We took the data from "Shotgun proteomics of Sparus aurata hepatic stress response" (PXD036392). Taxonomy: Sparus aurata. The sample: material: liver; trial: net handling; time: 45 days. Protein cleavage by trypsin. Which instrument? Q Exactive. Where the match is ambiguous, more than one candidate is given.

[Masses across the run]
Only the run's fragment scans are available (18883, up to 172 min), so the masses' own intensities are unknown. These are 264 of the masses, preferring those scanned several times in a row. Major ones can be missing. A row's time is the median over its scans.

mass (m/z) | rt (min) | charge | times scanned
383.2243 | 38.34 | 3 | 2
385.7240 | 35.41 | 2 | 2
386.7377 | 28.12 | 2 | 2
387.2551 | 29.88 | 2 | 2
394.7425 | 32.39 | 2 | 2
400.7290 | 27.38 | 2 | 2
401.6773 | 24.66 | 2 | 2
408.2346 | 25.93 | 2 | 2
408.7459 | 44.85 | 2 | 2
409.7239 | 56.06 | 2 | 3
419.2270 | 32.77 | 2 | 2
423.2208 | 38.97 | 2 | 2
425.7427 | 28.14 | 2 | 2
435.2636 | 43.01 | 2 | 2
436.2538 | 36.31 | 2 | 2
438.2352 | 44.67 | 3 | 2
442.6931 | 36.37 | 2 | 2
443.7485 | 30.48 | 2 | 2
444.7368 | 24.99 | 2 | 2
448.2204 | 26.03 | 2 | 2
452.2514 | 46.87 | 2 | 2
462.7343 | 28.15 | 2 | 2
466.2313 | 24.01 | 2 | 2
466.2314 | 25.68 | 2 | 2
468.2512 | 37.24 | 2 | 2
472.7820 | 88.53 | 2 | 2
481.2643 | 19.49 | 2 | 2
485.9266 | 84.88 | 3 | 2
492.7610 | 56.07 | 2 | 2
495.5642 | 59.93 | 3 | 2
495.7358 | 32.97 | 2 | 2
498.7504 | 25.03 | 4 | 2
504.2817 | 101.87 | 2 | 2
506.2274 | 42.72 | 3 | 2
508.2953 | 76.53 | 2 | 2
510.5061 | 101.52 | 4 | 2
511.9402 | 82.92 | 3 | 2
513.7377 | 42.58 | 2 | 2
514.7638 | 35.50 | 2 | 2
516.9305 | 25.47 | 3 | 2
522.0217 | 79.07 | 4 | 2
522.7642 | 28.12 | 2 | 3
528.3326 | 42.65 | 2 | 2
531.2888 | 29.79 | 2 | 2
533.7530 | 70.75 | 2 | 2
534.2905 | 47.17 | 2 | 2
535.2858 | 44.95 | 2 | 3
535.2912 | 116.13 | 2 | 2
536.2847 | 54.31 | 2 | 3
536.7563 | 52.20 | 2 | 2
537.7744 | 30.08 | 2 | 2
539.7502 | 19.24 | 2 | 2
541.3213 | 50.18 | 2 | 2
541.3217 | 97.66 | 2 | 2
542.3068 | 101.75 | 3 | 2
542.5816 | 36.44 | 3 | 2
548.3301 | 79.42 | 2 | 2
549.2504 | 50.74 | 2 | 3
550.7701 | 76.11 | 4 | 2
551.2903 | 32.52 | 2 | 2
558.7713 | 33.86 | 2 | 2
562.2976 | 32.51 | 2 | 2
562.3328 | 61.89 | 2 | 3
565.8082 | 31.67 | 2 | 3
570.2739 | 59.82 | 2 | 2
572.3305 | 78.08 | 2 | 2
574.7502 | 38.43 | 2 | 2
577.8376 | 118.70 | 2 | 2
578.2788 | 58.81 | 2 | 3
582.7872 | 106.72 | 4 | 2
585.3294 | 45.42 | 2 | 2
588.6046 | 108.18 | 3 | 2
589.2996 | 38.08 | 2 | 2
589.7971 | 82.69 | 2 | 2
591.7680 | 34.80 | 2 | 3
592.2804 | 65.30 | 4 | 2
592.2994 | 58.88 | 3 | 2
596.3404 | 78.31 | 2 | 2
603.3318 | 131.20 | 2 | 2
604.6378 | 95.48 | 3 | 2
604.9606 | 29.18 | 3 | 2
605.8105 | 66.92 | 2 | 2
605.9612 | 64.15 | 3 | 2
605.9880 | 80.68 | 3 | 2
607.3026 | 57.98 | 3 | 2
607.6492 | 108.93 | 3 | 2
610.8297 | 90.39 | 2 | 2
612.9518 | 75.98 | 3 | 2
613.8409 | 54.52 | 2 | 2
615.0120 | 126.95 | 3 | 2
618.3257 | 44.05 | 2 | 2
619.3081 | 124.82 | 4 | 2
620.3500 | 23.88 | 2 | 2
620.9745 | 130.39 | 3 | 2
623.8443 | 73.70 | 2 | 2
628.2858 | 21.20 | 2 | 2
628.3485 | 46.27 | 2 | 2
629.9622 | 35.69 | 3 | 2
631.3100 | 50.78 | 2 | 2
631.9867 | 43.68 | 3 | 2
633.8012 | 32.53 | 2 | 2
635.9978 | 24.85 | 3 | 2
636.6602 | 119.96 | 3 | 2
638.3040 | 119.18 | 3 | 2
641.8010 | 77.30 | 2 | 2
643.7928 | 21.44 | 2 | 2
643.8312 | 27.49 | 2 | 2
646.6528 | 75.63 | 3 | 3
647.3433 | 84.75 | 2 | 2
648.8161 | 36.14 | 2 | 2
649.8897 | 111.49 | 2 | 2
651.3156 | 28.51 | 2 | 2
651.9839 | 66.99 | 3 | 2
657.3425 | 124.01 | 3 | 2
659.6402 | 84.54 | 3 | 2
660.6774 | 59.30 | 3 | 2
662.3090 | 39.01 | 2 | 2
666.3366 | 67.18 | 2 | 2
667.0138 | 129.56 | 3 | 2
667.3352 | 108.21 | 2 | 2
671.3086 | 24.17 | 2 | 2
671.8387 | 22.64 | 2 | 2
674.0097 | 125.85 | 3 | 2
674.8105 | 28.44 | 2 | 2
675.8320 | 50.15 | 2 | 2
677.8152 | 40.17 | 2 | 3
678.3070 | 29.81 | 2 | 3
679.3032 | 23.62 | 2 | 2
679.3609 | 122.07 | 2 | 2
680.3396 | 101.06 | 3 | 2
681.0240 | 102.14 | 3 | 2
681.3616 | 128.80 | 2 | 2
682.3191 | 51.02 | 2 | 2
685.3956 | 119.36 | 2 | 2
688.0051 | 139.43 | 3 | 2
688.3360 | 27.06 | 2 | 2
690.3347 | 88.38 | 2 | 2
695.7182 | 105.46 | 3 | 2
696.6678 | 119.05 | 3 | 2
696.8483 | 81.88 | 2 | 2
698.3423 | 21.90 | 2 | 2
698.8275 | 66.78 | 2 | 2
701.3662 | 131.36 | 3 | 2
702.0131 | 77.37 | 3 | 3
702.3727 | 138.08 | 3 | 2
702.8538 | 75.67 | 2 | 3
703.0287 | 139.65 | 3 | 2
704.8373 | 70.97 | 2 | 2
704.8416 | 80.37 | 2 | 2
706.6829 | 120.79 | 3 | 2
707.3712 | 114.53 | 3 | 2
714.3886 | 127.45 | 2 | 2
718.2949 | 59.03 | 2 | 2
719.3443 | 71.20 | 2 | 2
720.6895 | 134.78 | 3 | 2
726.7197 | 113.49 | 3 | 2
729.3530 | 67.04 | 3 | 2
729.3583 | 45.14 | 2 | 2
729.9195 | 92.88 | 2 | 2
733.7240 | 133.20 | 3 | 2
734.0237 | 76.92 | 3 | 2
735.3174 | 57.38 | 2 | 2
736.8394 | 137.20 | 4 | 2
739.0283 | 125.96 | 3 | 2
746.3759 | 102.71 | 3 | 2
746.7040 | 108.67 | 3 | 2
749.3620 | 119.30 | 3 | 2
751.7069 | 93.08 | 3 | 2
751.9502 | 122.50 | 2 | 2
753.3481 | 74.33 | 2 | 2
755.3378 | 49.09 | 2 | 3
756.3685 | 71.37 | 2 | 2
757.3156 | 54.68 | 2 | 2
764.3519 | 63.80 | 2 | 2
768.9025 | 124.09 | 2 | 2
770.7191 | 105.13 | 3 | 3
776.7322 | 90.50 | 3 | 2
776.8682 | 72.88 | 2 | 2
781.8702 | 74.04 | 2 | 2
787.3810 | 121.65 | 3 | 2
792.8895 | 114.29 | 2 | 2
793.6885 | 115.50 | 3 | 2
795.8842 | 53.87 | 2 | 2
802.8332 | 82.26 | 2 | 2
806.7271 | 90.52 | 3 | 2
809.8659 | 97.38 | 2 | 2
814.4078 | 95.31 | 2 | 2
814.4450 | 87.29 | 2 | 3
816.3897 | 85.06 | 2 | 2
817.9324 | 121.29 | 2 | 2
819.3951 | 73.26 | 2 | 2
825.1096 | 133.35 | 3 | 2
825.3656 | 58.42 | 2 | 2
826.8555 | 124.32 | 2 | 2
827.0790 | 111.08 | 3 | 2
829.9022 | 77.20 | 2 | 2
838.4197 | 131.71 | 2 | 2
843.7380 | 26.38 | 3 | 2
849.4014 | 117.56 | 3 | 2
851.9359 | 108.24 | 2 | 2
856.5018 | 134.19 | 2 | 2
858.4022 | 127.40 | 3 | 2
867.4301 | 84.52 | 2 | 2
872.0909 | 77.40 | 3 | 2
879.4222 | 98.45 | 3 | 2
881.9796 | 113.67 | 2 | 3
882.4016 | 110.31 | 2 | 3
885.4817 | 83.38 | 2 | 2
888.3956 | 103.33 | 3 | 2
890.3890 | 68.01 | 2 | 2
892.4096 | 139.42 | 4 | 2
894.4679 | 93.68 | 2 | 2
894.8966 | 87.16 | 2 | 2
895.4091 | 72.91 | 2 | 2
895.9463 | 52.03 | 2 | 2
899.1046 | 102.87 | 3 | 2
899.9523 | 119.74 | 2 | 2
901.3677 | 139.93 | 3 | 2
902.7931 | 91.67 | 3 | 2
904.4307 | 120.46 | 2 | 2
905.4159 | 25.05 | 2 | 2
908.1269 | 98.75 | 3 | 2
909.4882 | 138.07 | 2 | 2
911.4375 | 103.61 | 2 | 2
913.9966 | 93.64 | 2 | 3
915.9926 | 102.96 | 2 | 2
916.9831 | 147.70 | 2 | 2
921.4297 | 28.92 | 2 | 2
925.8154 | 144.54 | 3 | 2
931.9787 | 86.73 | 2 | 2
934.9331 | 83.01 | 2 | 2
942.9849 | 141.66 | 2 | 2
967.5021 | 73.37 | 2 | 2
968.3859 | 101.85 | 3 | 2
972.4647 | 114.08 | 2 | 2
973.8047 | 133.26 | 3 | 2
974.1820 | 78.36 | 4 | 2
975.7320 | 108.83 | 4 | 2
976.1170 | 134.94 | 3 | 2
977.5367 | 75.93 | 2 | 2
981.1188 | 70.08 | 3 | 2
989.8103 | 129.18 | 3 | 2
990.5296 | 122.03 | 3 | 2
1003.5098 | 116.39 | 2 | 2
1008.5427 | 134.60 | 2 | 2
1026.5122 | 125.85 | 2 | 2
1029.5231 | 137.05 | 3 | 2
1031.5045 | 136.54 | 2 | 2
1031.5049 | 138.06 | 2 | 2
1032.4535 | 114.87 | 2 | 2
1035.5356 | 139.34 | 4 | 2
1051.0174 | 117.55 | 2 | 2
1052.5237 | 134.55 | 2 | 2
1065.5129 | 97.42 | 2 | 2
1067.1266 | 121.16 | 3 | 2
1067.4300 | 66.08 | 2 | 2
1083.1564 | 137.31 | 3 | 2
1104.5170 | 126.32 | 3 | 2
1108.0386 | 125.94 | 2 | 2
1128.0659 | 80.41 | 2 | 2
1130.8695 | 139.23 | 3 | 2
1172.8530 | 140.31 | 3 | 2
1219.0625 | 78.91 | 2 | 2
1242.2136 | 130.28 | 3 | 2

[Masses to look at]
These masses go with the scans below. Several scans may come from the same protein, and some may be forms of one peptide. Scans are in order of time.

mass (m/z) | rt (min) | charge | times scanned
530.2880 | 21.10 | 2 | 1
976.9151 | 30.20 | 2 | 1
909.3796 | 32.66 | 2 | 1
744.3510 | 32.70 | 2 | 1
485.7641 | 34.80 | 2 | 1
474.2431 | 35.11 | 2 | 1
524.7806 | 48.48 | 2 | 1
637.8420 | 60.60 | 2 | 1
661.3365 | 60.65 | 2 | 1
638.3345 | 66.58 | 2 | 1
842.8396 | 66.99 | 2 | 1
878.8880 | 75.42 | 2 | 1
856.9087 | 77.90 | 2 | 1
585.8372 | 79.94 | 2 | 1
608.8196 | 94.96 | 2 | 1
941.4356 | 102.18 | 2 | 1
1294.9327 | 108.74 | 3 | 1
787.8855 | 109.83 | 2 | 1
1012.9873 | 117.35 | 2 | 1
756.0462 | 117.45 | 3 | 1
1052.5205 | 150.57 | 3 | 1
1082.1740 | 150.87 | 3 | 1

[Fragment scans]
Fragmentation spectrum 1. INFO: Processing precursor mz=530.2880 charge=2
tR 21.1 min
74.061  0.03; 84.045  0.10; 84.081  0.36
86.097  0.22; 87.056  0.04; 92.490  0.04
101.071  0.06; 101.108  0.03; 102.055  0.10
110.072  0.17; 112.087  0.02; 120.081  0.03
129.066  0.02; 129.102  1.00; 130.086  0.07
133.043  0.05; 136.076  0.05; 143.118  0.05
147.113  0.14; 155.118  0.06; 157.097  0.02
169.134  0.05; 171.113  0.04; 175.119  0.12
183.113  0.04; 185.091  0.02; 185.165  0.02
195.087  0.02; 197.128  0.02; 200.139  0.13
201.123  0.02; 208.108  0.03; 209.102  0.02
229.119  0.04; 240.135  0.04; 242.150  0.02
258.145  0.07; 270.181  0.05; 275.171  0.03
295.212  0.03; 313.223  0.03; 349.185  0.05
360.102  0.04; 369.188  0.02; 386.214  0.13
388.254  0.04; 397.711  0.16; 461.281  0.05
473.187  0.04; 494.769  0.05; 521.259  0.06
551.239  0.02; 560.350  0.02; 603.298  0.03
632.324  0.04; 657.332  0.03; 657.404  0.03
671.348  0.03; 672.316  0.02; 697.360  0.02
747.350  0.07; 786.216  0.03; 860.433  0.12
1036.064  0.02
Putative IDs:
1. AKLDEDLQK (0.99)
Annotated peaks:
74.061  0.03 = none; 84.045  0.10 = immonium E-18; 84.081  0.36 = immonium K-17
86.097  0.22 = immonium L/I; 87.056  0.04 = none; 92.490  0.04 = none
101.071  0.06 = immonium Q; 101.108  0.03 = immonium K; 102.055  0.10 = immonium E
110.072  0.17 = none; 112.087  0.02 = none; 120.081  0.03 = none
129.066  0.02 = none; 129.102  1.00 = y1-18; 130.086  0.07 = y1-17
133.043  0.05 = none; 136.076  0.05 = none; 143.118  0.05 = none
147.113  0.14 = y1; 155.118  0.06 = none; 157.097  0.02 = none
169.134  0.05 = none; 171.113  0.04 = none; 175.119  0.12 = none
183.113  0.04 = b2-17; 185.091  0.02 = none; 185.165  0.02 = none
195.087  0.02 = none; 197.128  0.02 = none; 200.139  0.13 = b2
201.123  0.02 = none; 208.108  0.03 = none; 209.102  0.02 = none
229.119  0.04 = none; 240.135  0.04 = none; 242.150  0.02 = none
258.145  0.07 = y2-17; 270.181  0.05 = none; 275.171  0.03 = y2
295.212  0.03 = b3-18; 313.223  0.03 = b3; 349.185  0.05 = none
360.102  0.04 = int DED; 369.188  0.02 = none; 386.214  0.13 = none
388.254  0.04 = y3; 397.711  0.16 = none; 461.281  0.05 = none
473.187  0.04 = int LDED; 494.769  0.05 = y8(2+); 521.259  0.06 = none
551.239  0.02 = none; 560.350  0.02 = none; 603.298  0.03 = none
632.324  0.04 = y5; 657.332  0.03 = none; 657.404  0.03 = none
671.348  0.03 = none; 672.316  0.02 = b6; 697.360  0.02 = none
747.350  0.07 = y6; 786.216  0.03 = none; 860.433  0.12 = y7
1036.064  0.02 = none

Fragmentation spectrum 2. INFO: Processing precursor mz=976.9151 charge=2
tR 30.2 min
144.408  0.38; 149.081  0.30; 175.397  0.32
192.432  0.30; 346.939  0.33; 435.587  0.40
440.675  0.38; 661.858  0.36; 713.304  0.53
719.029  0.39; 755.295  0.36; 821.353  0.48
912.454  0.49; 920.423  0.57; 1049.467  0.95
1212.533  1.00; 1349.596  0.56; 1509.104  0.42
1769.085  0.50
Putative IDs:
1. VDC[Carbamidomethyl]TQHYEVC[Carbamidomethyl]SENGVR (0.90)
Annotated peaks:
144.408  0.38 = none; 149.081  0.30 = none; 175.397  0.32 = none
192.432  0.30 = none; 346.939  0.33 = none; 435.587  0.40 = none
440.675  0.38 = none; 661.858  0.36 = none; 713.304  0.53 = none
719.029  0.39 = none; 755.295  0.36 = none; 821.353  0.48 = y7
912.454  0.49 = none; 920.423  0.57 = y8; 1049.467  0.95 = y9
1212.533  1.00 = y10; 1349.596  0.56 = y11; 1509.104  0.42 = none
1769.085  0.50 = none

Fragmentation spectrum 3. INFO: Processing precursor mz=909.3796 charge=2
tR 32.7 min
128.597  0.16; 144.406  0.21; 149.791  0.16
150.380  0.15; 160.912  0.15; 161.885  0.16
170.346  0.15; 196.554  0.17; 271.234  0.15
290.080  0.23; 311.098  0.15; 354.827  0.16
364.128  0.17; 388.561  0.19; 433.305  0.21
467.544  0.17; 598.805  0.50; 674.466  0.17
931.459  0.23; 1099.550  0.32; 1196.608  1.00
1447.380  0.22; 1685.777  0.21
Putative IDs:
1. C[Carbamidomethyl]EGC[Carbamidomethyl]DPPANGENAISAR (0.90)
Annotated peaks:
128.597  0.16 = none; 144.406  0.21 = none; 149.791  0.16 = none
150.380  0.15 = none; 160.912  0.15 = none; 161.885  0.16 = none
170.346  0.15 = none; 196.554  0.17 = none; 271.234  0.15 = none
290.080  0.23 = b2; 311.098  0.15 = none; 354.827  0.16 = none
364.128  0.17 = none; 388.561  0.19 = none; 433.305  0.21 = none
467.544  0.17 = none; 598.805  0.50 = y12(2+); 674.466  0.17 = none
931.459  0.23 = y9; 1099.550  0.32 = y11; 1196.608  1.00 = y12
1447.380  0.22 = none; 1685.777  0.21 = none

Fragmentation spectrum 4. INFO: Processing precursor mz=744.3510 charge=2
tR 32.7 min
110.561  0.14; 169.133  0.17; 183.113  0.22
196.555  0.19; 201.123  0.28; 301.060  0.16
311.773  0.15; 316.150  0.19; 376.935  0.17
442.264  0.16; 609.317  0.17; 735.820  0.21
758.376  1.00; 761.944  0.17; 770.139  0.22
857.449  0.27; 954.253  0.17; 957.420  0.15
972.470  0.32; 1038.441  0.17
Putative IDs:
1. EVDTADVPANTEAR (0.60)
Annotated peaks:
110.561  0.14 = none; 169.133  0.17 = none; 183.113  0.22 = none
196.555  0.19 = none; 201.123  0.28 = a2; 301.060  0.16 = none
311.773  0.15 = none; 316.150  0.19 = a3; 376.935  0.17 = none
442.264  0.16 = none; 609.317  0.17 = none; 735.820  0.21 = none
758.376  1.00 = y7; 761.944  0.17 = none; 770.139  0.22 = none
857.449  0.27 = y8; 954.253  0.17 = none; 957.420  0.15 = none
972.470  0.32 = y9; 1038.441  0.17 = none

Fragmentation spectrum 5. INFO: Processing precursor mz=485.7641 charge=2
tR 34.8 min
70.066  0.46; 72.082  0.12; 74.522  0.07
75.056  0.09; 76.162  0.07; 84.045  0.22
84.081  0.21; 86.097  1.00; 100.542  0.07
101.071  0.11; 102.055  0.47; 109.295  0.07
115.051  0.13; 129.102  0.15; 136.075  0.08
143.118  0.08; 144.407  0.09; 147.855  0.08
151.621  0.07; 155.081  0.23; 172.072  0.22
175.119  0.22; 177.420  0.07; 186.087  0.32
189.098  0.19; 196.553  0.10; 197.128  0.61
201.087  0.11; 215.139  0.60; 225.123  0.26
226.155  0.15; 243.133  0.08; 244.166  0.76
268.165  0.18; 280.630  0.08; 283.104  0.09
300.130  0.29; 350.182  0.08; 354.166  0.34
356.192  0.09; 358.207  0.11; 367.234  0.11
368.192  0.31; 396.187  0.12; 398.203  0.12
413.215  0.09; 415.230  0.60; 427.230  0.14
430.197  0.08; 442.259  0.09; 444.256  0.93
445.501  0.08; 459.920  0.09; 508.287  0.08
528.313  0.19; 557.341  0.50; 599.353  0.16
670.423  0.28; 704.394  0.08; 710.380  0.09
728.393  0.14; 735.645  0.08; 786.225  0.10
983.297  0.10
Putative IDs:
1. ELEALGNPK (0.99)
Annotated peaks:
70.066  0.46 = immonium P; 72.082  0.12 = none; 74.522  0.07 = none
75.056  0.09 = none; 76.162  0.07 = none; 84.045  0.22 = immonium E-18
84.081  0.21 = immonium K-17; 86.097  1.00 = immonium L/I; 100.542  0.07 = none
101.071  0.11 = none; 102.055  0.47 = a1; 109.295  0.07 = none
115.051  0.13 = none; 129.102  0.15 = y1-18; 136.075  0.08 = none
143.118  0.08 = none; 144.407  0.09 = none; 147.855  0.08 = none
151.621  0.07 = none; 155.081  0.23 = none; 172.072  0.22 = none
175.119  0.22 = none; 177.420  0.07 = none; 186.087  0.32 = none
189.098  0.19 = none; 196.553  0.10 = none; 197.128  0.61 = none
201.087  0.11 = int EA; 215.139  0.60 = a2; 225.123  0.26 = b2-18
226.155  0.15 = y2-18; 243.133  0.08 = b2; 244.166  0.76 = y2
268.165  0.18 = none; 280.630  0.08 = none; 283.104  0.09 = none
300.130  0.29 = none; 350.182  0.08 = none; 354.166  0.34 = b3-18
356.192  0.09 = y7-17(2+); 358.207  0.11 = y3; 367.234  0.11 = none
368.192  0.31 = none; 396.187  0.12 = none; 398.203  0.12 = y4-17
413.215  0.09 = none; 415.230  0.60 = y4; 427.230  0.14 = none
430.197  0.08 = none; 442.259  0.09 = none; 444.256  0.93 = none
445.501  0.08 = none; 459.920  0.09 = none; 508.287  0.08 = none
528.313  0.19 = y5; 557.341  0.50 = none; 599.353  0.16 = y6
670.423  0.28 = none; 704.394  0.08 = none; 710.380  0.09 = y7-18
728.393  0.14 = y7; 735.645  0.08 = none; 786.225  0.10 = none
983.297  0.10 = none
Likely interfering peptide: GGGQIIPTAR (2+), giving b2 115.051, b3 172.072, y1 175.119, b4 300.130, b5 413.215, y4 444.256, y5 557.341, y6 670.423

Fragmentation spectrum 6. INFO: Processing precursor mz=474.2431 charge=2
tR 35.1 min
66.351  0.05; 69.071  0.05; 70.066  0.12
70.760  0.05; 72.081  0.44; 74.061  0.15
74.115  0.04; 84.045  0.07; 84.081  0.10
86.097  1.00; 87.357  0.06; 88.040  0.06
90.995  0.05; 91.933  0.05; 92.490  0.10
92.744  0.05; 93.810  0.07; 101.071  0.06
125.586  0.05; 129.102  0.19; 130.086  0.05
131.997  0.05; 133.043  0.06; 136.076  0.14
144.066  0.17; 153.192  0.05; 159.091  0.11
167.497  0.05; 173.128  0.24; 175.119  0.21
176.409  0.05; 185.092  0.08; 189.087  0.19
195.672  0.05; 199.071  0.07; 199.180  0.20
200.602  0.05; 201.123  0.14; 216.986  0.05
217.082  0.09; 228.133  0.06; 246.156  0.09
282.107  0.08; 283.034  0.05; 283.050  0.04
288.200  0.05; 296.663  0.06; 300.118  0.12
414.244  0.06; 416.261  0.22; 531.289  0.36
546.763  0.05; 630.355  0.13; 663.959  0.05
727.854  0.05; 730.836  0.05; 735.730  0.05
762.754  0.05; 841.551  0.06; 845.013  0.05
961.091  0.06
Putative IDs:
1. DTTVDGLAR (0.99)
Annotated peaks:
66.351  0.05 = none; 69.071  0.05 = none; 70.066  0.12 = none
70.760  0.05 = none; 72.081  0.44 = immonium V; 74.061  0.15 = immonium T
74.115  0.04 = none; 84.045  0.07 = none; 84.081  0.10 = none
86.097  1.00 = immonium L/I; 87.357  0.06 = none; 88.040  0.06 = a1
90.995  0.05 = none; 91.933  0.05 = none; 92.490  0.10 = none
92.744  0.05 = none; 93.810  0.07 = none; 101.071  0.06 = none
125.586  0.05 = none; 129.102  0.19 = none; 130.086  0.05 = none
131.997  0.05 = none; 133.043  0.06 = none; 136.076  0.14 = none
144.066  0.17 = none; 153.192  0.05 = none; 159.091  0.11 = none
167.497  0.05 = none; 173.128  0.24 = int TV-28; 175.119  0.21 = y1
176.409  0.05 = none; 185.092  0.08 = none; 189.087  0.19 = a2
195.672  0.05 = none; 199.071  0.07 = b2-18; 199.180  0.20 = none
200.602  0.05 = none; 201.123  0.14 = int TV; 216.986  0.05 = none
217.082  0.09 = b2; 228.133  0.06 = none; 246.156  0.09 = y2
282.107  0.08 = none; 283.034  0.05 = none; 283.050  0.04 = none
288.200  0.05 = none; 296.663  0.06 = none; 300.118  0.12 = b3-18
414.244  0.06 = none; 416.261  0.22 = y4; 531.289  0.36 = y5
546.763  0.05 = none; 630.355  0.13 = y6; 663.959  0.05 = none
727.854  0.05 = none; 730.836  0.05 = none; 735.730  0.05 = none
762.754  0.05 = none; 841.551  0.06 = none; 845.013  0.05 = none
961.091  0.06 = none

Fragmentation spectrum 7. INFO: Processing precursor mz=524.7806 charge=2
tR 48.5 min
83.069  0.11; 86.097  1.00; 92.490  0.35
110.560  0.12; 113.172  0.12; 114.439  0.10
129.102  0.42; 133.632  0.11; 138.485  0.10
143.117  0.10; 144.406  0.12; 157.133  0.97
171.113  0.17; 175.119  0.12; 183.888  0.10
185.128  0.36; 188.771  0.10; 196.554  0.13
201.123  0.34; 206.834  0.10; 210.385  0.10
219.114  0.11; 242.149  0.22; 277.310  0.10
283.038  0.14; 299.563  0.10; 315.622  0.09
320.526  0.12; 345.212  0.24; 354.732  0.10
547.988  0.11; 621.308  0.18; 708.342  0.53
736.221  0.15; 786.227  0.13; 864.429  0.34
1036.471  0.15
Putative IDs:
1. ALGVSNFNAR (0.99)
Annotated peaks:
83.069  0.11 = none; 86.097  1.00 = immonium L/I; 92.490  0.35 = none
110.560  0.12 = none; 113.172  0.12 = none; 114.439  0.10 = none
129.102  0.42 = none; 133.632  0.11 = none; 138.485  0.10 = none
143.117  0.10 = int LG-28; 144.406  0.12 = none; 157.133  0.97 = a2
171.113  0.17 = int LG; 175.119  0.12 = y1; 183.888  0.10 = none
185.128  0.36 = b2; 188.771  0.10 = none; 196.554  0.13 = none
201.123  0.34 = none; 206.834  0.10 = none; 210.385  0.10 = none
219.114  0.11 = none; 242.149  0.22 = b3; 277.310  0.10 = none
283.038  0.14 = none; 299.563  0.10 = none; 315.622  0.09 = none
320.526  0.12 = none; 345.212  0.24 = none; 354.732  0.10 = none
547.988  0.11 = none; 621.308  0.18 = y5; 708.342  0.53 = y6
736.221  0.15 = none; 786.227  0.13 = none; 864.429  0.34 = y8
1036.471  0.15 = none

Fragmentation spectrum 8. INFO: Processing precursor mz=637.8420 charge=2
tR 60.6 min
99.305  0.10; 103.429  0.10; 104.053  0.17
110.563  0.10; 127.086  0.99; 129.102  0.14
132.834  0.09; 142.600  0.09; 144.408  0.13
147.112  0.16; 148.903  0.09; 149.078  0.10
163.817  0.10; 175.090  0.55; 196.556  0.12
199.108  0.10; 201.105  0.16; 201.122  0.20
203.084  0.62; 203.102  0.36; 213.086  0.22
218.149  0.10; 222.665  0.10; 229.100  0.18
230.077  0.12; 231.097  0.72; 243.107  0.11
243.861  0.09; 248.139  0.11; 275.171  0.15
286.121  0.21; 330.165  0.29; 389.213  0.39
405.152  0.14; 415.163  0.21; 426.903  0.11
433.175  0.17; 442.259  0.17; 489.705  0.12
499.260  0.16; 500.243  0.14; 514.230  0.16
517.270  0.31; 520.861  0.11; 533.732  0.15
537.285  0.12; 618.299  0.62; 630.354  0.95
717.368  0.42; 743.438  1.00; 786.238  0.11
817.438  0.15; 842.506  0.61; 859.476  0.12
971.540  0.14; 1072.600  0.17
Putative IDs:
1. AMTEVLLQNGAK (0.99)
Annotated peaks:
99.305  0.10 = none; 103.429  0.10 = none; 104.053  0.17 = immonium M
110.563  0.10 = none; 127.086  0.99 = none; 129.102  0.14 = y1-18
132.834  0.09 = none; 142.600  0.09 = none; 144.408  0.13 = none
147.112  0.16 = y1; 148.903  0.09 = none; 149.078  0.10 = none
163.817  0.10 = none; 175.090  0.55 = a2; 196.556  0.12 = none
199.108  0.10 = none; 201.105  0.16 = none; 201.122  0.20 = y2-17
203.084  0.62 = b2; 203.102  0.36 = int TE-28; 213.086  0.22 = int TE-18
218.149  0.10 = y2; 222.665  0.10 = none; 229.100  0.18 = none
230.077  0.12 = none; 231.097  0.72 = int TE; 243.107  0.11 = int QN
243.861  0.09 = none; 248.139  0.11 = none; 275.171  0.15 = y3
286.121  0.21 = b3-18; 330.165  0.29 = int TEV; 389.213  0.39 = y4
405.152  0.14 = none; 415.163  0.21 = b4-18; 426.903  0.11 = none
433.175  0.17 = b4; 442.259  0.17 = none; 489.705  0.12 = none
499.260  0.16 = none; 500.243  0.14 = y5-17; 514.230  0.16 = b5-18
517.270  0.31 = y5; 520.861  0.11 = none; 533.732  0.15 = none
537.285  0.12 = none; 618.299  0.62 = none; 630.354  0.95 = y6
717.368  0.42 = none; 743.438  1.00 = y7; 786.238  0.11 = none
817.438  0.15 = none; 842.506  0.61 = y8; 859.476  0.12 = none
971.540  0.14 = y9; 1072.600  0.17 = y10

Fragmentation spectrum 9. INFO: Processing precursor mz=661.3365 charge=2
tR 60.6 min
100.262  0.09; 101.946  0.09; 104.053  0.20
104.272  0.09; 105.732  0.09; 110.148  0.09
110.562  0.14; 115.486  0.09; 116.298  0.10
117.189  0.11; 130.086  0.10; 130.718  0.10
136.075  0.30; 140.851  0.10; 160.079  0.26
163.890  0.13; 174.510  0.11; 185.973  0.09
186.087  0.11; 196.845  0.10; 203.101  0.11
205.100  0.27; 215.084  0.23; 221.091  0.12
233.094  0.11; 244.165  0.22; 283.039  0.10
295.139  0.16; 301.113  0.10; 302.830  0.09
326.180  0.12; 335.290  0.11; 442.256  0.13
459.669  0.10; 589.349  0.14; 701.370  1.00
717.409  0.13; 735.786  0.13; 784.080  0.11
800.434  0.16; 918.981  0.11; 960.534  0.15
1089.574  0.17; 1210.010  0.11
Putative IDs:
1. MTEGSVQLESLK (0.90)
Annotated peaks:
100.262  0.09 = none; 101.946  0.09 = none; 104.053  0.20 = immonium M
104.272  0.09 = none; 105.732  0.09 = none; 110.148  0.09 = none
110.562  0.14 = none; 115.486  0.09 = none; 116.298  0.10 = none
117.189  0.11 = none; 130.086  0.10 = y1-17; 130.718  0.10 = none
136.075  0.30 = none; 140.851  0.10 = none; 160.079  0.26 = none
163.890  0.13 = none; 174.510  0.11 = none; 185.973  0.09 = none
186.087  0.11 = none; 196.845  0.10 = none; 203.101  0.11 = none
205.100  0.27 = a2; 215.084  0.23 = b2-18; 221.091  0.12 = none
233.094  0.11 = b2; 244.165  0.22 = none; 283.039  0.10 = none
295.139  0.16 = none; 301.113  0.10 = none; 302.830  0.09 = none
326.180  0.12 = none; 335.290  0.11 = none; 442.256  0.13 = none
459.669  0.10 = none; 589.349  0.14 = y5; 701.370  1.00 = none
717.409  0.13 = y6; 735.786  0.13 = none; 784.080  0.11 = none
800.434  0.16 = none; 918.981  0.11 = none; 960.534  0.15 = y9
1089.574  0.17 = y10; 1210.010  0.11 = none

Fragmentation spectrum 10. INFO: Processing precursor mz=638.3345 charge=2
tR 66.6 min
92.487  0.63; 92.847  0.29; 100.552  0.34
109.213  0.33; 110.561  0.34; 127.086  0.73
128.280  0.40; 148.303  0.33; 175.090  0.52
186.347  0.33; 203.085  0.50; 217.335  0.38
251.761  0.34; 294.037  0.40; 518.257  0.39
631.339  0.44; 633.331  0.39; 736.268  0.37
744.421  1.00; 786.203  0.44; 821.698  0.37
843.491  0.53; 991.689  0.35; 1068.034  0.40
Relative to scan 8, this peptide measures about 0.99 Da heavier. Recurring here: that scan's b2. Shifted by that mass: scan 8's y5 to 518.257, y6 to 631.339, y7 to 744.421, y8 to 843.491.
Putative IDs:
1. AMTEVLLQN[Deamidated]GAK (0.85)
Annotated peaks:
92.487  0.63 = none; 92.847  0.29 = none; 100.552  0.34 = none
109.213  0.33 = none; 110.561  0.34 = none; 127.086  0.73 = none
128.280  0.40 = none; 148.303  0.33 = none; 175.090  0.52 = a2
186.347  0.33 = none; 203.085  0.50 = b2; 217.335  0.38 = none
251.761  0.34 = none; 294.037  0.40 = none; 518.257  0.39 = y5
631.339  0.44 = y6; 633.331  0.39 = none; 736.268  0.37 = none
744.421  1.00 = y7; 786.203  0.44 = none; 821.698  0.37 = none
843.491  0.53 = y8; 991.689  0.35 = none; 1068.034  0.40 = none

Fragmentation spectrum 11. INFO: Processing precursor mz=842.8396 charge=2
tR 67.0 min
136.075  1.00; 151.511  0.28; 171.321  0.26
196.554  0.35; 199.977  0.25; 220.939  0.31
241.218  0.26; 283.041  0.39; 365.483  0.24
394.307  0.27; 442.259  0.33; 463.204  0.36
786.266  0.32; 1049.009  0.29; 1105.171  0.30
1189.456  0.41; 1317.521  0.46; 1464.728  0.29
Putative IDs:
1. FGYGASDETYMQC[Carbamidomethyl]R (0.60)
Annotated peaks:
136.075  1.00 = immonium Y; 151.511  0.28 = none; 171.321  0.26 = none
196.554  0.35 = none; 199.977  0.25 = none; 220.939  0.31 = none
241.218  0.26 = none; 283.041  0.39 = none; 365.483  0.24 = none
394.307  0.27 = none; 442.259  0.33 = none; 463.204  0.36 = y3
786.266  0.32 = none; 1049.009  0.29 = none; 1105.171  0.30 = none
1189.456  0.41 = y9; 1317.521  0.46 = y11; 1464.728  0.29 = none

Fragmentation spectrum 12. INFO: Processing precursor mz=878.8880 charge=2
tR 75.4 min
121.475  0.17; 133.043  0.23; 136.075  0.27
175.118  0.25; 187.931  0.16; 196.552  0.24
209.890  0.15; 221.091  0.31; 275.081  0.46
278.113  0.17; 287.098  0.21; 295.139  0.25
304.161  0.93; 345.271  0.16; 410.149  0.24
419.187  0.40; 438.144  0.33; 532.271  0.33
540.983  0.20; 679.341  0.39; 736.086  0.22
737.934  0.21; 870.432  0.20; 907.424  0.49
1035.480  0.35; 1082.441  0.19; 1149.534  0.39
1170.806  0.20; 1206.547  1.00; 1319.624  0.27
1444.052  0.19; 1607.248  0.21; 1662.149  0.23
Putative IDs:
1. YGGC[Carbamidomethyl]LGNQNNFLDER (0.99)
Annotated peaks:
121.475  0.17 = none; 133.043  0.23 = immonium C(cam); 136.075  0.27 = immonium Y
175.118  0.25 = y1; 187.931  0.16 = none; 196.552  0.24 = none
209.890  0.15 = none; 221.091  0.31 = b2; 275.081  0.46 = int GGC[Carbamidomethyl]
278.113  0.17 = b3; 287.098  0.21 = none; 295.139  0.25 = none
304.161  0.93 = y2; 345.271  0.16 = none; 410.149  0.24 = a4
419.187  0.40 = y3; 438.144  0.33 = b4; 532.271  0.33 = y4
540.983  0.20 = none; 679.341  0.39 = y5; 736.086  0.22 = none
737.934  0.21 = none; 870.432  0.20 = none; 907.424  0.49 = y7
1035.480  0.35 = y8; 1082.441  0.19 = none; 1149.534  0.39 = y9
1170.806  0.20 = none; 1206.547  1.00 = y10; 1319.624  0.27 = y11
1444.052  0.19 = none; 1607.248  0.21 = none; 1662.149  0.23 = none

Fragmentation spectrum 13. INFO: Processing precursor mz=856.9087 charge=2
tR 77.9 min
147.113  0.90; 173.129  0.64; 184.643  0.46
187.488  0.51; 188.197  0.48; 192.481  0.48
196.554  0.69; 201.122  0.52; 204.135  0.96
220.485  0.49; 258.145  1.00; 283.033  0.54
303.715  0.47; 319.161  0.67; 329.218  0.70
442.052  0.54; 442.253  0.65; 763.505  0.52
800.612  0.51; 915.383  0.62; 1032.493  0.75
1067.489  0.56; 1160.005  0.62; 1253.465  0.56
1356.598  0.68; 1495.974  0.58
Putative IDs:
1. SLGVAAEGLPDQYADGK and a sodium ion in place of a proton (+21.982 Da), position not fixed by the fragments (0.90)
Annotated peaks:
147.113  0.90 = y1; 173.129  0.64 = a2; 184.643  0.46 = none
187.488  0.51 = none; 188.197  0.48 = none; 192.481  0.48 = none
196.554  0.69 = none; 201.122  0.52 = b2; 204.135  0.96 = y2
220.485  0.49 = none; 258.145  1.00 = b3; 283.033  0.54 = none
303.715  0.47 = none; 319.161  0.67 = y3; 329.218  0.70 = none
442.052  0.54 = none; 442.253  0.65 = none; 763.505  0.52 = none
800.612  0.51 = none; 915.383  0.62 = y8; 1032.493  0.75 = b11
1067.489  0.56 = y10-18; 1160.005  0.62 = none; 1253.465  0.56 = none
1356.598  0.68 = y13; 1495.974  0.58 = none

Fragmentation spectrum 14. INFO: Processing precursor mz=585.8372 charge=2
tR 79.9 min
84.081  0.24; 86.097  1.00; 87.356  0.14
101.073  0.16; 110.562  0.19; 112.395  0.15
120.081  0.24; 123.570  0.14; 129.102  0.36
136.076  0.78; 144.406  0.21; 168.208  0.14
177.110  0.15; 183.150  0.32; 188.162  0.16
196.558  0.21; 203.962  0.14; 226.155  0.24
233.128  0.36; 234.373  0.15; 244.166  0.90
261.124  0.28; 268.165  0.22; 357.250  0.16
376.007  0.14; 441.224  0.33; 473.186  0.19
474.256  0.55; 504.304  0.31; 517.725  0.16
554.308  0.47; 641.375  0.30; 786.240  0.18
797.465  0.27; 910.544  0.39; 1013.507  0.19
Putative IDs:
1. YPLGVHFLPK (0.99)
Annotated peaks:
84.081  0.24 = immonium K-17; 86.097  1.00 = immonium L/I; 87.356  0.14 = none
101.073  0.16 = none; 110.562  0.19 = none; 112.395  0.15 = none
120.081  0.24 = immonium F; 123.570  0.14 = none; 129.102  0.36 = y1-18
136.076  0.78 = immonium Y; 144.406  0.21 = none; 168.208  0.14 = none
177.110  0.15 = none; 183.150  0.32 = none; 188.162  0.16 = none
196.558  0.21 = none; 203.962  0.14 = none; 226.155  0.24 = y2-18
233.128  0.36 = a2; 234.373  0.15 = none; 244.166  0.90 = y2
261.124  0.28 = b2; 268.165  0.22 = int PLG; 357.250  0.16 = y3
376.007  0.14 = none; 441.224  0.33 = int GVHF; 473.186  0.19 = none
474.256  0.55 = none; 504.304  0.31 = y9(2+); 517.725  0.16 = none
554.308  0.47 = none; 641.375  0.30 = y5; 786.240  0.18 = none
797.465  0.27 = y7; 910.544  0.39 = y8; 1013.507  0.19 = none

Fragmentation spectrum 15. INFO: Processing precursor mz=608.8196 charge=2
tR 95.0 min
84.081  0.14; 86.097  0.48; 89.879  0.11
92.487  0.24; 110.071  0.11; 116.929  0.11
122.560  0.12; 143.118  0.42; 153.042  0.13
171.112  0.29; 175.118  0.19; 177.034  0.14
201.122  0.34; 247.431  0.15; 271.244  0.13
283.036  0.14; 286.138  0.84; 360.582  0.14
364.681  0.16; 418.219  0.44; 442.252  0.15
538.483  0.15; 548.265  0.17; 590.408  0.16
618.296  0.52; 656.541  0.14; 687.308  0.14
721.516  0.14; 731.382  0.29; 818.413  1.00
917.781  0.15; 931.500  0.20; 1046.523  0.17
Putative IDs:
1. VADISLAEWGR (0.99)
Annotated peaks:
84.081  0.14 = none; 86.097  0.48 = immonium L/I; 89.879  0.11 = none
92.487  0.24 = none; 110.071  0.11 = none; 116.929  0.11 = none
122.560  0.12 = none; 143.118  0.42 = a2; 153.042  0.13 = none
171.112  0.29 = b2; 175.118  0.19 = y1; 177.034  0.14 = none
201.122  0.34 = int IS; 247.431  0.15 = none; 271.244  0.13 = none
283.036  0.14 = none; 286.138  0.84 = b3; 360.582  0.14 = none
364.681  0.16 = none; 418.219  0.44 = y3; 442.252  0.15 = none
538.483  0.15 = none; 548.265  0.17 = none; 590.408  0.16 = none
618.296  0.52 = y5; 656.541  0.14 = none; 687.308  0.14 = none
721.516  0.14 = none; 731.382  0.29 = y6; 818.413  1.00 = y7
917.781  0.15 = none; 931.500  0.20 = y8; 1046.523  0.17 = y9

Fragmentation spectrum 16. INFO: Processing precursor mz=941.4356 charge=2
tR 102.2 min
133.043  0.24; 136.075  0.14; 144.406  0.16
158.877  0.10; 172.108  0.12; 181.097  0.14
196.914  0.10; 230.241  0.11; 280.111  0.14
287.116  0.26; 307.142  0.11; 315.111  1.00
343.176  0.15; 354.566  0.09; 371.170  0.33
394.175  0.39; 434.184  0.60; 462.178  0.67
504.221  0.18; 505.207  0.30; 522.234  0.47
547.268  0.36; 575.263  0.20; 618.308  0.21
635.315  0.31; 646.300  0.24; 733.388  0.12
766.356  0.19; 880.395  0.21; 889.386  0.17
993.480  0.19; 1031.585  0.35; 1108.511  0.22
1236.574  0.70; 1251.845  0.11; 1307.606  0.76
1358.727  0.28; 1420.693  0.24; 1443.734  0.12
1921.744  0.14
Putative IDs:
1. PGC[Carbamidomethyl]FIAGADINMIQSC[Carbamidomethyl]K (0.99)
Annotated peaks:
133.043  0.24 = immonium C(cam); 136.075  0.14 = none; 144.406  0.16 = none
158.877  0.10 = none; 172.108  0.12 = none; 181.097  0.14 = none
196.914  0.10 = none; 230.241  0.11 = none; 280.111  0.14 = none
287.116  0.26 = a3; 307.142  0.11 = y2; 315.111  1.00 = b3
343.176  0.15 = none; 354.566  0.09 = none; 371.170  0.33 = none
394.175  0.39 = y3; 434.184  0.60 = a4; 462.178  0.67 = b4
504.221  0.18 = y4-18; 505.207  0.30 = y4-17; 522.234  0.47 = y4
547.268  0.36 = a5; 575.263  0.20 = b5; 618.308  0.21 = a6
635.315  0.31 = y5; 646.300  0.24 = b6; 733.388  0.12 = none
766.356  0.19 = y6; 880.395  0.21 = y7; 889.386  0.17 = b9
993.480  0.19 = y8; 1031.585  0.35 = none; 1108.511  0.22 = y9
1236.574  0.70 = y11; 1251.845  0.11 = none; 1307.606  0.76 = y12
1358.727  0.28 = none; 1420.693  0.24 = y13; 1443.734  0.12 = none
1921.744  0.14 = none

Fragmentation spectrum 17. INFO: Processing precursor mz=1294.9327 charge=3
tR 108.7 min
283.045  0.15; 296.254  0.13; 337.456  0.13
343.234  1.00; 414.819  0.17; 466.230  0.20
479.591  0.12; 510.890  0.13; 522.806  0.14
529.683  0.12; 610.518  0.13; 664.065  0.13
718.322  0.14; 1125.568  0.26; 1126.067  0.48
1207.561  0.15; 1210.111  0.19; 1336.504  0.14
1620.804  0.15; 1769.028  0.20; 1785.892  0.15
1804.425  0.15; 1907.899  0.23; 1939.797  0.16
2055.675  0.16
Putative IDs:
1. LGLSC[Carbamidomethyl]EEQGSC[Carbamidomethyl]DQPAPPAAEPQ[Deamidated]KEEEWSDSLIPVK (0.40)
2. LGLSC[Carbamidomethyl]EEQGSC[Carbamidomethyl]DQPAPPAAEPQKEEEWSDSLIPVK with an M+1 precursor (0.10)
A deamidated peptide is hard to tell from a heavier isotope of the unmodified one.
Annotated peaks under the best match:
283.045  0.15 = none; 296.254  0.13 = none; 337.456  0.13 = none
343.234  1.00 = y3; 414.819  0.17 = none; 466.230  0.20 = int PPAAE
479.591  0.12 = none; 510.890  0.13 = none; 522.806  0.14 = none
529.683  0.12 = none; 610.518  0.13 = none; 664.065  0.13 = none
718.322  0.14 = none; 1125.568  0.26 = none; 1126.067  0.48 = y20(2+)
1207.561  0.15 = none; 1210.111  0.19 = y22(2+); 1336.504  0.14 = b12
1620.804  0.15 = none; 1769.028  0.20 = none; 1785.892  0.15 = y15
1804.425  0.15 = none; 1907.899  0.23 = none; 1939.797  0.16 = none
2055.675  0.16 = none

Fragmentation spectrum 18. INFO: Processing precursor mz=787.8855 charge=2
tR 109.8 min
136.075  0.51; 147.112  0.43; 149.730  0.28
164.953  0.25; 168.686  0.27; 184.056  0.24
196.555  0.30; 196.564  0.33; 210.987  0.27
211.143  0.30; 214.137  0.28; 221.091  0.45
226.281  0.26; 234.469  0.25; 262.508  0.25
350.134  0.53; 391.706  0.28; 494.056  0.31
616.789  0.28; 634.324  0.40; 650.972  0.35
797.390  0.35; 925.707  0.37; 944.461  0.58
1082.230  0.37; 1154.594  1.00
Putative IDs:
1. YGEAPLFYAYAPGR (0.90)
Annotated peaks:
136.075  0.51 = immonium Y; 147.112  0.43 = none; 149.730  0.28 = none
164.953  0.25 = none; 168.686  0.27 = none; 184.056  0.24 = none
196.555  0.30 = none; 196.564  0.33 = none; 210.987  0.27 = none
211.143  0.30 = int PL; 214.137  0.28 = none; 221.091  0.45 = b2
226.281  0.26 = none; 234.469  0.25 = none; 262.508  0.25 = none
350.134  0.53 = b3; 391.706  0.28 = none; 494.056  0.31 = none
616.789  0.28 = none; 634.324  0.40 = y6; 650.972  0.35 = none
797.390  0.35 = y7; 925.707  0.37 = none; 944.461  0.58 = y8
1082.230  0.37 = none; 1154.594  1.00 = y10

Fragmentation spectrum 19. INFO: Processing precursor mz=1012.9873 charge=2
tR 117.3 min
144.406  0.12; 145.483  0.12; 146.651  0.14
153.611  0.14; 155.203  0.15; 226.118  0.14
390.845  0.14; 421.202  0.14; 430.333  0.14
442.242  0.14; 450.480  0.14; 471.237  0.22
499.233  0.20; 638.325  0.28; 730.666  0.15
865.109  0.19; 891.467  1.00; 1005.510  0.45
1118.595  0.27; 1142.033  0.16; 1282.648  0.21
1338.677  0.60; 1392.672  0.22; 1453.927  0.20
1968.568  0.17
Putative IDs:
1. DGQTGDIGYLNPGVFTQSR (0.90)
Annotated peaks:
144.406  0.12 = none; 145.483  0.12 = none; 146.651  0.14 = none
153.611  0.14 = none; 155.203  0.15 = none; 226.118  0.14 = none
390.845  0.14 = none; 421.202  0.14 = none; 430.333  0.14 = none
442.242  0.14 = none; 450.480  0.14 = none; 471.237  0.22 = none
499.233  0.20 = none; 638.325  0.28 = y5; 730.666  0.15 = none
865.109  0.19 = none; 891.467  1.00 = y8; 1005.510  0.45 = y9
1118.595  0.27 = y10; 1142.033  0.16 = none; 1282.648  0.21 = none
1338.677  0.60 = y12; 1392.672  0.22 = none; 1453.927  0.20 = none
1968.568  0.17 = none

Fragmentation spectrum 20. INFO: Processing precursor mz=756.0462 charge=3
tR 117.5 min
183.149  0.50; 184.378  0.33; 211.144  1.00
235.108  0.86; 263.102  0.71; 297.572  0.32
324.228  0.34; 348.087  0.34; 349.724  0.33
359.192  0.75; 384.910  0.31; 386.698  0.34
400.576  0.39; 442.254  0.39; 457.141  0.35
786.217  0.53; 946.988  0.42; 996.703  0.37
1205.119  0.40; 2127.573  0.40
Putative IDs:
1. DFIPLLSSTPDTVSYRDPDK (0.60)
Annotated peaks:
183.149  0.50 = none; 184.378  0.33 = none; 211.144  1.00 = none
235.108  0.86 = a2; 263.102  0.71 = b2; 297.572  0.32 = none
324.228  0.34 = int IPL; 348.087  0.34 = none; 349.724  0.33 = none
359.192  0.75 = y3; 384.910  0.31 = none; 386.698  0.34 = none
400.576  0.39 = none; 442.254  0.39 = none; 457.141  0.35 = none
786.217  0.53 = none; 946.988  0.42 = none; 996.703  0.37 = none
1205.119  0.40 = none; 2127.573  0.40 = none

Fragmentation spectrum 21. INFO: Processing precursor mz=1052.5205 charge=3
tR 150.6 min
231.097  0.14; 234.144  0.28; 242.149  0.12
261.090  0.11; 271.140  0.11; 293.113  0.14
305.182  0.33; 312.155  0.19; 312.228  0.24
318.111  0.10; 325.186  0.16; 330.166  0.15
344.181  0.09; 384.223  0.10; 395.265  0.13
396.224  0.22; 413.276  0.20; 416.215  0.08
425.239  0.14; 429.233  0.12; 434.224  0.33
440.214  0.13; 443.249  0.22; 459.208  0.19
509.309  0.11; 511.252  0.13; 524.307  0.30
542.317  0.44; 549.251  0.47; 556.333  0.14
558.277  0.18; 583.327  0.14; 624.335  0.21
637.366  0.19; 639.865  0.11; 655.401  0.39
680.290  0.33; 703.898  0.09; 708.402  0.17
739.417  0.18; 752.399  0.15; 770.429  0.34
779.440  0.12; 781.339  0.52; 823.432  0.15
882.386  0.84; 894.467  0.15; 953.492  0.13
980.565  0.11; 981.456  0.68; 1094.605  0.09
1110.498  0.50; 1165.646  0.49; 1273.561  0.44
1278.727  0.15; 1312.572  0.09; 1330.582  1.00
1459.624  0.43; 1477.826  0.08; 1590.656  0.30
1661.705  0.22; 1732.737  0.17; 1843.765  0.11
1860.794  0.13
Putative IDs:
1. VIVTEIDPINALQAAM[Oxidation]EGYEVTTMDEASK with an M+1 precursor (0.90)
Annotated peaks:
231.097  0.14 = int TE; 234.144  0.28 = y2; 242.149  0.12 = int LQ
261.090  0.11 = none; 271.140  0.11 = int QAA; 293.113  0.14 = int YE
305.182  0.33 = y3; 312.155  0.19 = int VTE-18; 312.228  0.24 = b3
318.111  0.10 = none; 325.186  0.16 = int PIN; 330.166  0.15 = int VTE
344.181  0.09 = int TEI; 384.223  0.10 = int ALQA; 395.265  0.13 = b4-18
396.224  0.22 = int PINA; 413.276  0.20 = b4; 416.215  0.08 = y4-18
425.239  0.14 = none; 429.233  0.12 = none; 434.224  0.33 = y4
440.214  0.13 = int DPIN; 443.249  0.22 = int IVTE; 459.208  0.19 = int TEID
509.309  0.11 = int PINAL; 511.252  0.13 = none; 524.307  0.30 = b5-18
542.317  0.44 = b5; 549.251  0.47 = y5; 556.333  0.14 = none
558.277  0.18 = none; 583.327  0.14 = none; 624.335  0.21 = none
637.366  0.19 = int PINALQ; 639.865  0.11 = none; 655.401  0.39 = b6
680.290  0.33 = y6; 703.898  0.09 = none; 708.402  0.17 = none
739.417  0.18 = none; 752.399  0.15 = none; 770.429  0.34 = b7
779.440  0.12 = none; 781.339  0.52 = y7; 823.432  0.15 = none
882.386  0.84 = y8; 894.467  0.15 = none; 953.492  0.13 = none
980.565  0.11 = b9; 981.456  0.68 = y9; 1094.605  0.09 = b10
1110.498  0.50 = y10; 1165.646  0.49 = b11; 1273.561  0.44 = y11
1278.727  0.15 = b12; 1312.572  0.09 = y12-18; 1330.582  1.00 = y12
1459.624  0.43 = y13; 1477.826  0.08 = b14; 1590.656  0.30 = none
1661.705  0.22 = none; 1732.737  0.17 = none; 1843.765  0.11 = none
1860.794  0.13 = none

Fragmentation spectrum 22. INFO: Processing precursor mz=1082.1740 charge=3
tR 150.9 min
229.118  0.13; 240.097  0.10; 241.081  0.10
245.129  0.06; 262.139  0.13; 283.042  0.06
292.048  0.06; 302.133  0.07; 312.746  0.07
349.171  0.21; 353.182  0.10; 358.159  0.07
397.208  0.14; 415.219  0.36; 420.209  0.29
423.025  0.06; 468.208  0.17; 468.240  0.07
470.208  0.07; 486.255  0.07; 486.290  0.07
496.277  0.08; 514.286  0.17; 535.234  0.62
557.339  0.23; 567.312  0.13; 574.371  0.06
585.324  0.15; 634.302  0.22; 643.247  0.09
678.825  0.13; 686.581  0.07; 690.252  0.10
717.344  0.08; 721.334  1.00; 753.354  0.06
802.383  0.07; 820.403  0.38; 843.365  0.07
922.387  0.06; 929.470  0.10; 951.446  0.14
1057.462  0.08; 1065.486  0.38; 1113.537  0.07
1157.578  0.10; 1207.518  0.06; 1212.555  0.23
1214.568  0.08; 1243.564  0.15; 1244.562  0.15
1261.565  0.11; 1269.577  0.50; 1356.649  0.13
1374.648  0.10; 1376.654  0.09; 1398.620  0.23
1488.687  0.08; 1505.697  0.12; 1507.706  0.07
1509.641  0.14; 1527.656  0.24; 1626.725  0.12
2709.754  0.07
Putative IDs:
1. SVLDVAC[Carbamidomethyl]GTGVDSIMLVEEGFNMVSVDASDK (0.98)
Annotated peaks:
229.118  0.13 = int LD; 240.097  0.10 = none; 241.081  0.10 = none
245.129  0.06 = int IM; 262.139  0.13 = y2; 283.042  0.06 = none
292.048  0.06 = none; 302.133  0.07 = int VDS; 312.746  0.07 = none
349.171  0.21 = y3; 353.182  0.10 = none; 358.159  0.07 = int VEE
397.208  0.14 = b4-18; 415.219  0.36 = b4; 420.209  0.29 = y4
423.025  0.06 = none; 468.208  0.17 = none; 468.240  0.07 = none
470.208  0.07 = none; 486.255  0.07 = none; 486.290  0.07 = a5
496.277  0.08 = b5-18; 514.286  0.17 = b5; 535.234  0.62 = y5
557.339  0.23 = none; 567.312  0.13 = b6-18; 574.371  0.06 = none
585.324  0.15 = b6; 634.302  0.22 = y6; 643.247  0.09 = none
678.825  0.13 = none; 686.581  0.07 = none; 690.252  0.10 = none
717.344  0.08 = none; 721.334  1.00 = y7; 753.354  0.06 = none
802.383  0.07 = b8; 820.403  0.38 = y8; 843.365  0.07 = none
922.387  0.06 = none; 929.470  0.10 = none; 951.446  0.14 = y9
1057.462  0.08 = none; 1065.486  0.38 = y10; 1113.537  0.07 = none
1157.578  0.10 = none; 1207.518  0.06 = none; 1212.555  0.23 = y11
1214.568  0.08 = none; 1243.564  0.15 = b13-18; 1244.562  0.15 = b13-18 13C
1261.565  0.11 = b13; 1269.577  0.50 = y12; 1356.649  0.13 = b14-18
1374.648  0.10 = b14; 1376.654  0.09 = none; 1398.620  0.23 = y13
1488.687  0.08 = none; 1505.697  0.12 = b15; 1507.706  0.07 = none
1509.641  0.14 = y14-18; 1527.656  0.24 = y14; 1626.725  0.12 = y15
2709.754  0.07 = none

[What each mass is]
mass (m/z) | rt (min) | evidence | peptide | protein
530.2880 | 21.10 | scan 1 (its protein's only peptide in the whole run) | AKLDEDLQK | Butyrophilin subfamily 1 member A1-like (A0A671UTM6) (rests on one peptide)
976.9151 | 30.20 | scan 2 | VDC[Carbamidomethyl]TQHYEVC[Carbamidomethyl]SENGVR | TXNDC5
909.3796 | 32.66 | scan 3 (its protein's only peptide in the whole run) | C[Carbamidomethyl]EGC[Carbamidomethyl]DPPANGENAISAR | RBM19 (rests on one peptide)
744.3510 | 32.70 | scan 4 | EVDTADVPANTEAR (uncertain) | SLK, if the peptide is right
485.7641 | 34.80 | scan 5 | ELEALGNPK | ISOC2
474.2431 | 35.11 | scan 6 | DTTVDGLAR | HADHA
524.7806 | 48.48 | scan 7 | ALGVSNFNAR | akr1a1a
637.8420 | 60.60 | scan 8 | AMTEVLLQNGAK | 15-hydroxyprostaglandin dehydrogenase [NAD(+)] (A0A671YDM0)
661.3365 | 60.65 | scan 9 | MTEGSVQLESLK | ABHD14B
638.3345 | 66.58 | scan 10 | AMTEVLLQN[Deamidated]GAK | 15-hydroxyprostaglandin dehydrogenase [NAD(+)] (A0A671YDM0)
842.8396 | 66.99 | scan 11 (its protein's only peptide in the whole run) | FGYGASDETYMQC[Carbamidomethyl]R (uncertain) | GNPNAT1, if the peptide is right (rests on one peptide)
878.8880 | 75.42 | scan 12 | YGGC[Carbamidomethyl]LGNQNNFLDER | Protein AMBP (A0A671WGZ9)
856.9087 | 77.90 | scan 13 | SLGVAAEGLPDQYADGK with a sodium ion in place of a proton (+21.982 Da); the site is not settled | GNMT
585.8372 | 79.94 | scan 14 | YPLGVHFLPK | AHCY
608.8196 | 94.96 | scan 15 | VADISLAEWGR | AHCY
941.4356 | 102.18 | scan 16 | PGC[Carbamidomethyl]FIAGADINMIQSC[Carbamidomethyl]K | HADHA
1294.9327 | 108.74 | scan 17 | LGLSC[Carbamidomethyl]EEQGSC[Carbamidomethyl]DQPAPPAAEPQ[Deamidated]KEEEWSDSLIPVK (only a guess) | casp1, if the peptide is right
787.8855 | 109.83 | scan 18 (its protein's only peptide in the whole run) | YGEAPLFYAYAPGR | GALK2 (rests on one peptide)
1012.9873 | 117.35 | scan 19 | DGQTGDIGYLNPGVFTQSR | GGCX
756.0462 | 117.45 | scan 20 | DFIPLLSSTPDTVSYRDPDK (uncertain) | casp1, if the peptide is right
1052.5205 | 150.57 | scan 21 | VIVTEIDPINALQAAM[Oxidation]EGYEVTTMDEASK with an M+1 precursor | AHCY
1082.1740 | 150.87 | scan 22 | SVLDVAC[Carbamidomethyl]GTGVDSIMLVEEGFNMVSVDASDK | GNMT

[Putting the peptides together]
- Scans 6 and 16: 2 peptides of Trifunctional enzyme subunit alpha, mitochondrial (HADHA, A0A671Z208). These scans cover residues 95-111 and 391-399 of its 763 residues.
- Scans 13 and 22: 2 peptides of Glycine N-methyltransferase (GNMT, A0A671WPK4). These scans cover residues 11-27 and 61-91 of its 295 residues.
- Scans 14, 15 and 21: 3 peptides of adenosylhomocysteinase (AHCY, A0A671UQ44). These scans cover residues 9-19, 240-268 and 380-389 of its 433 residues.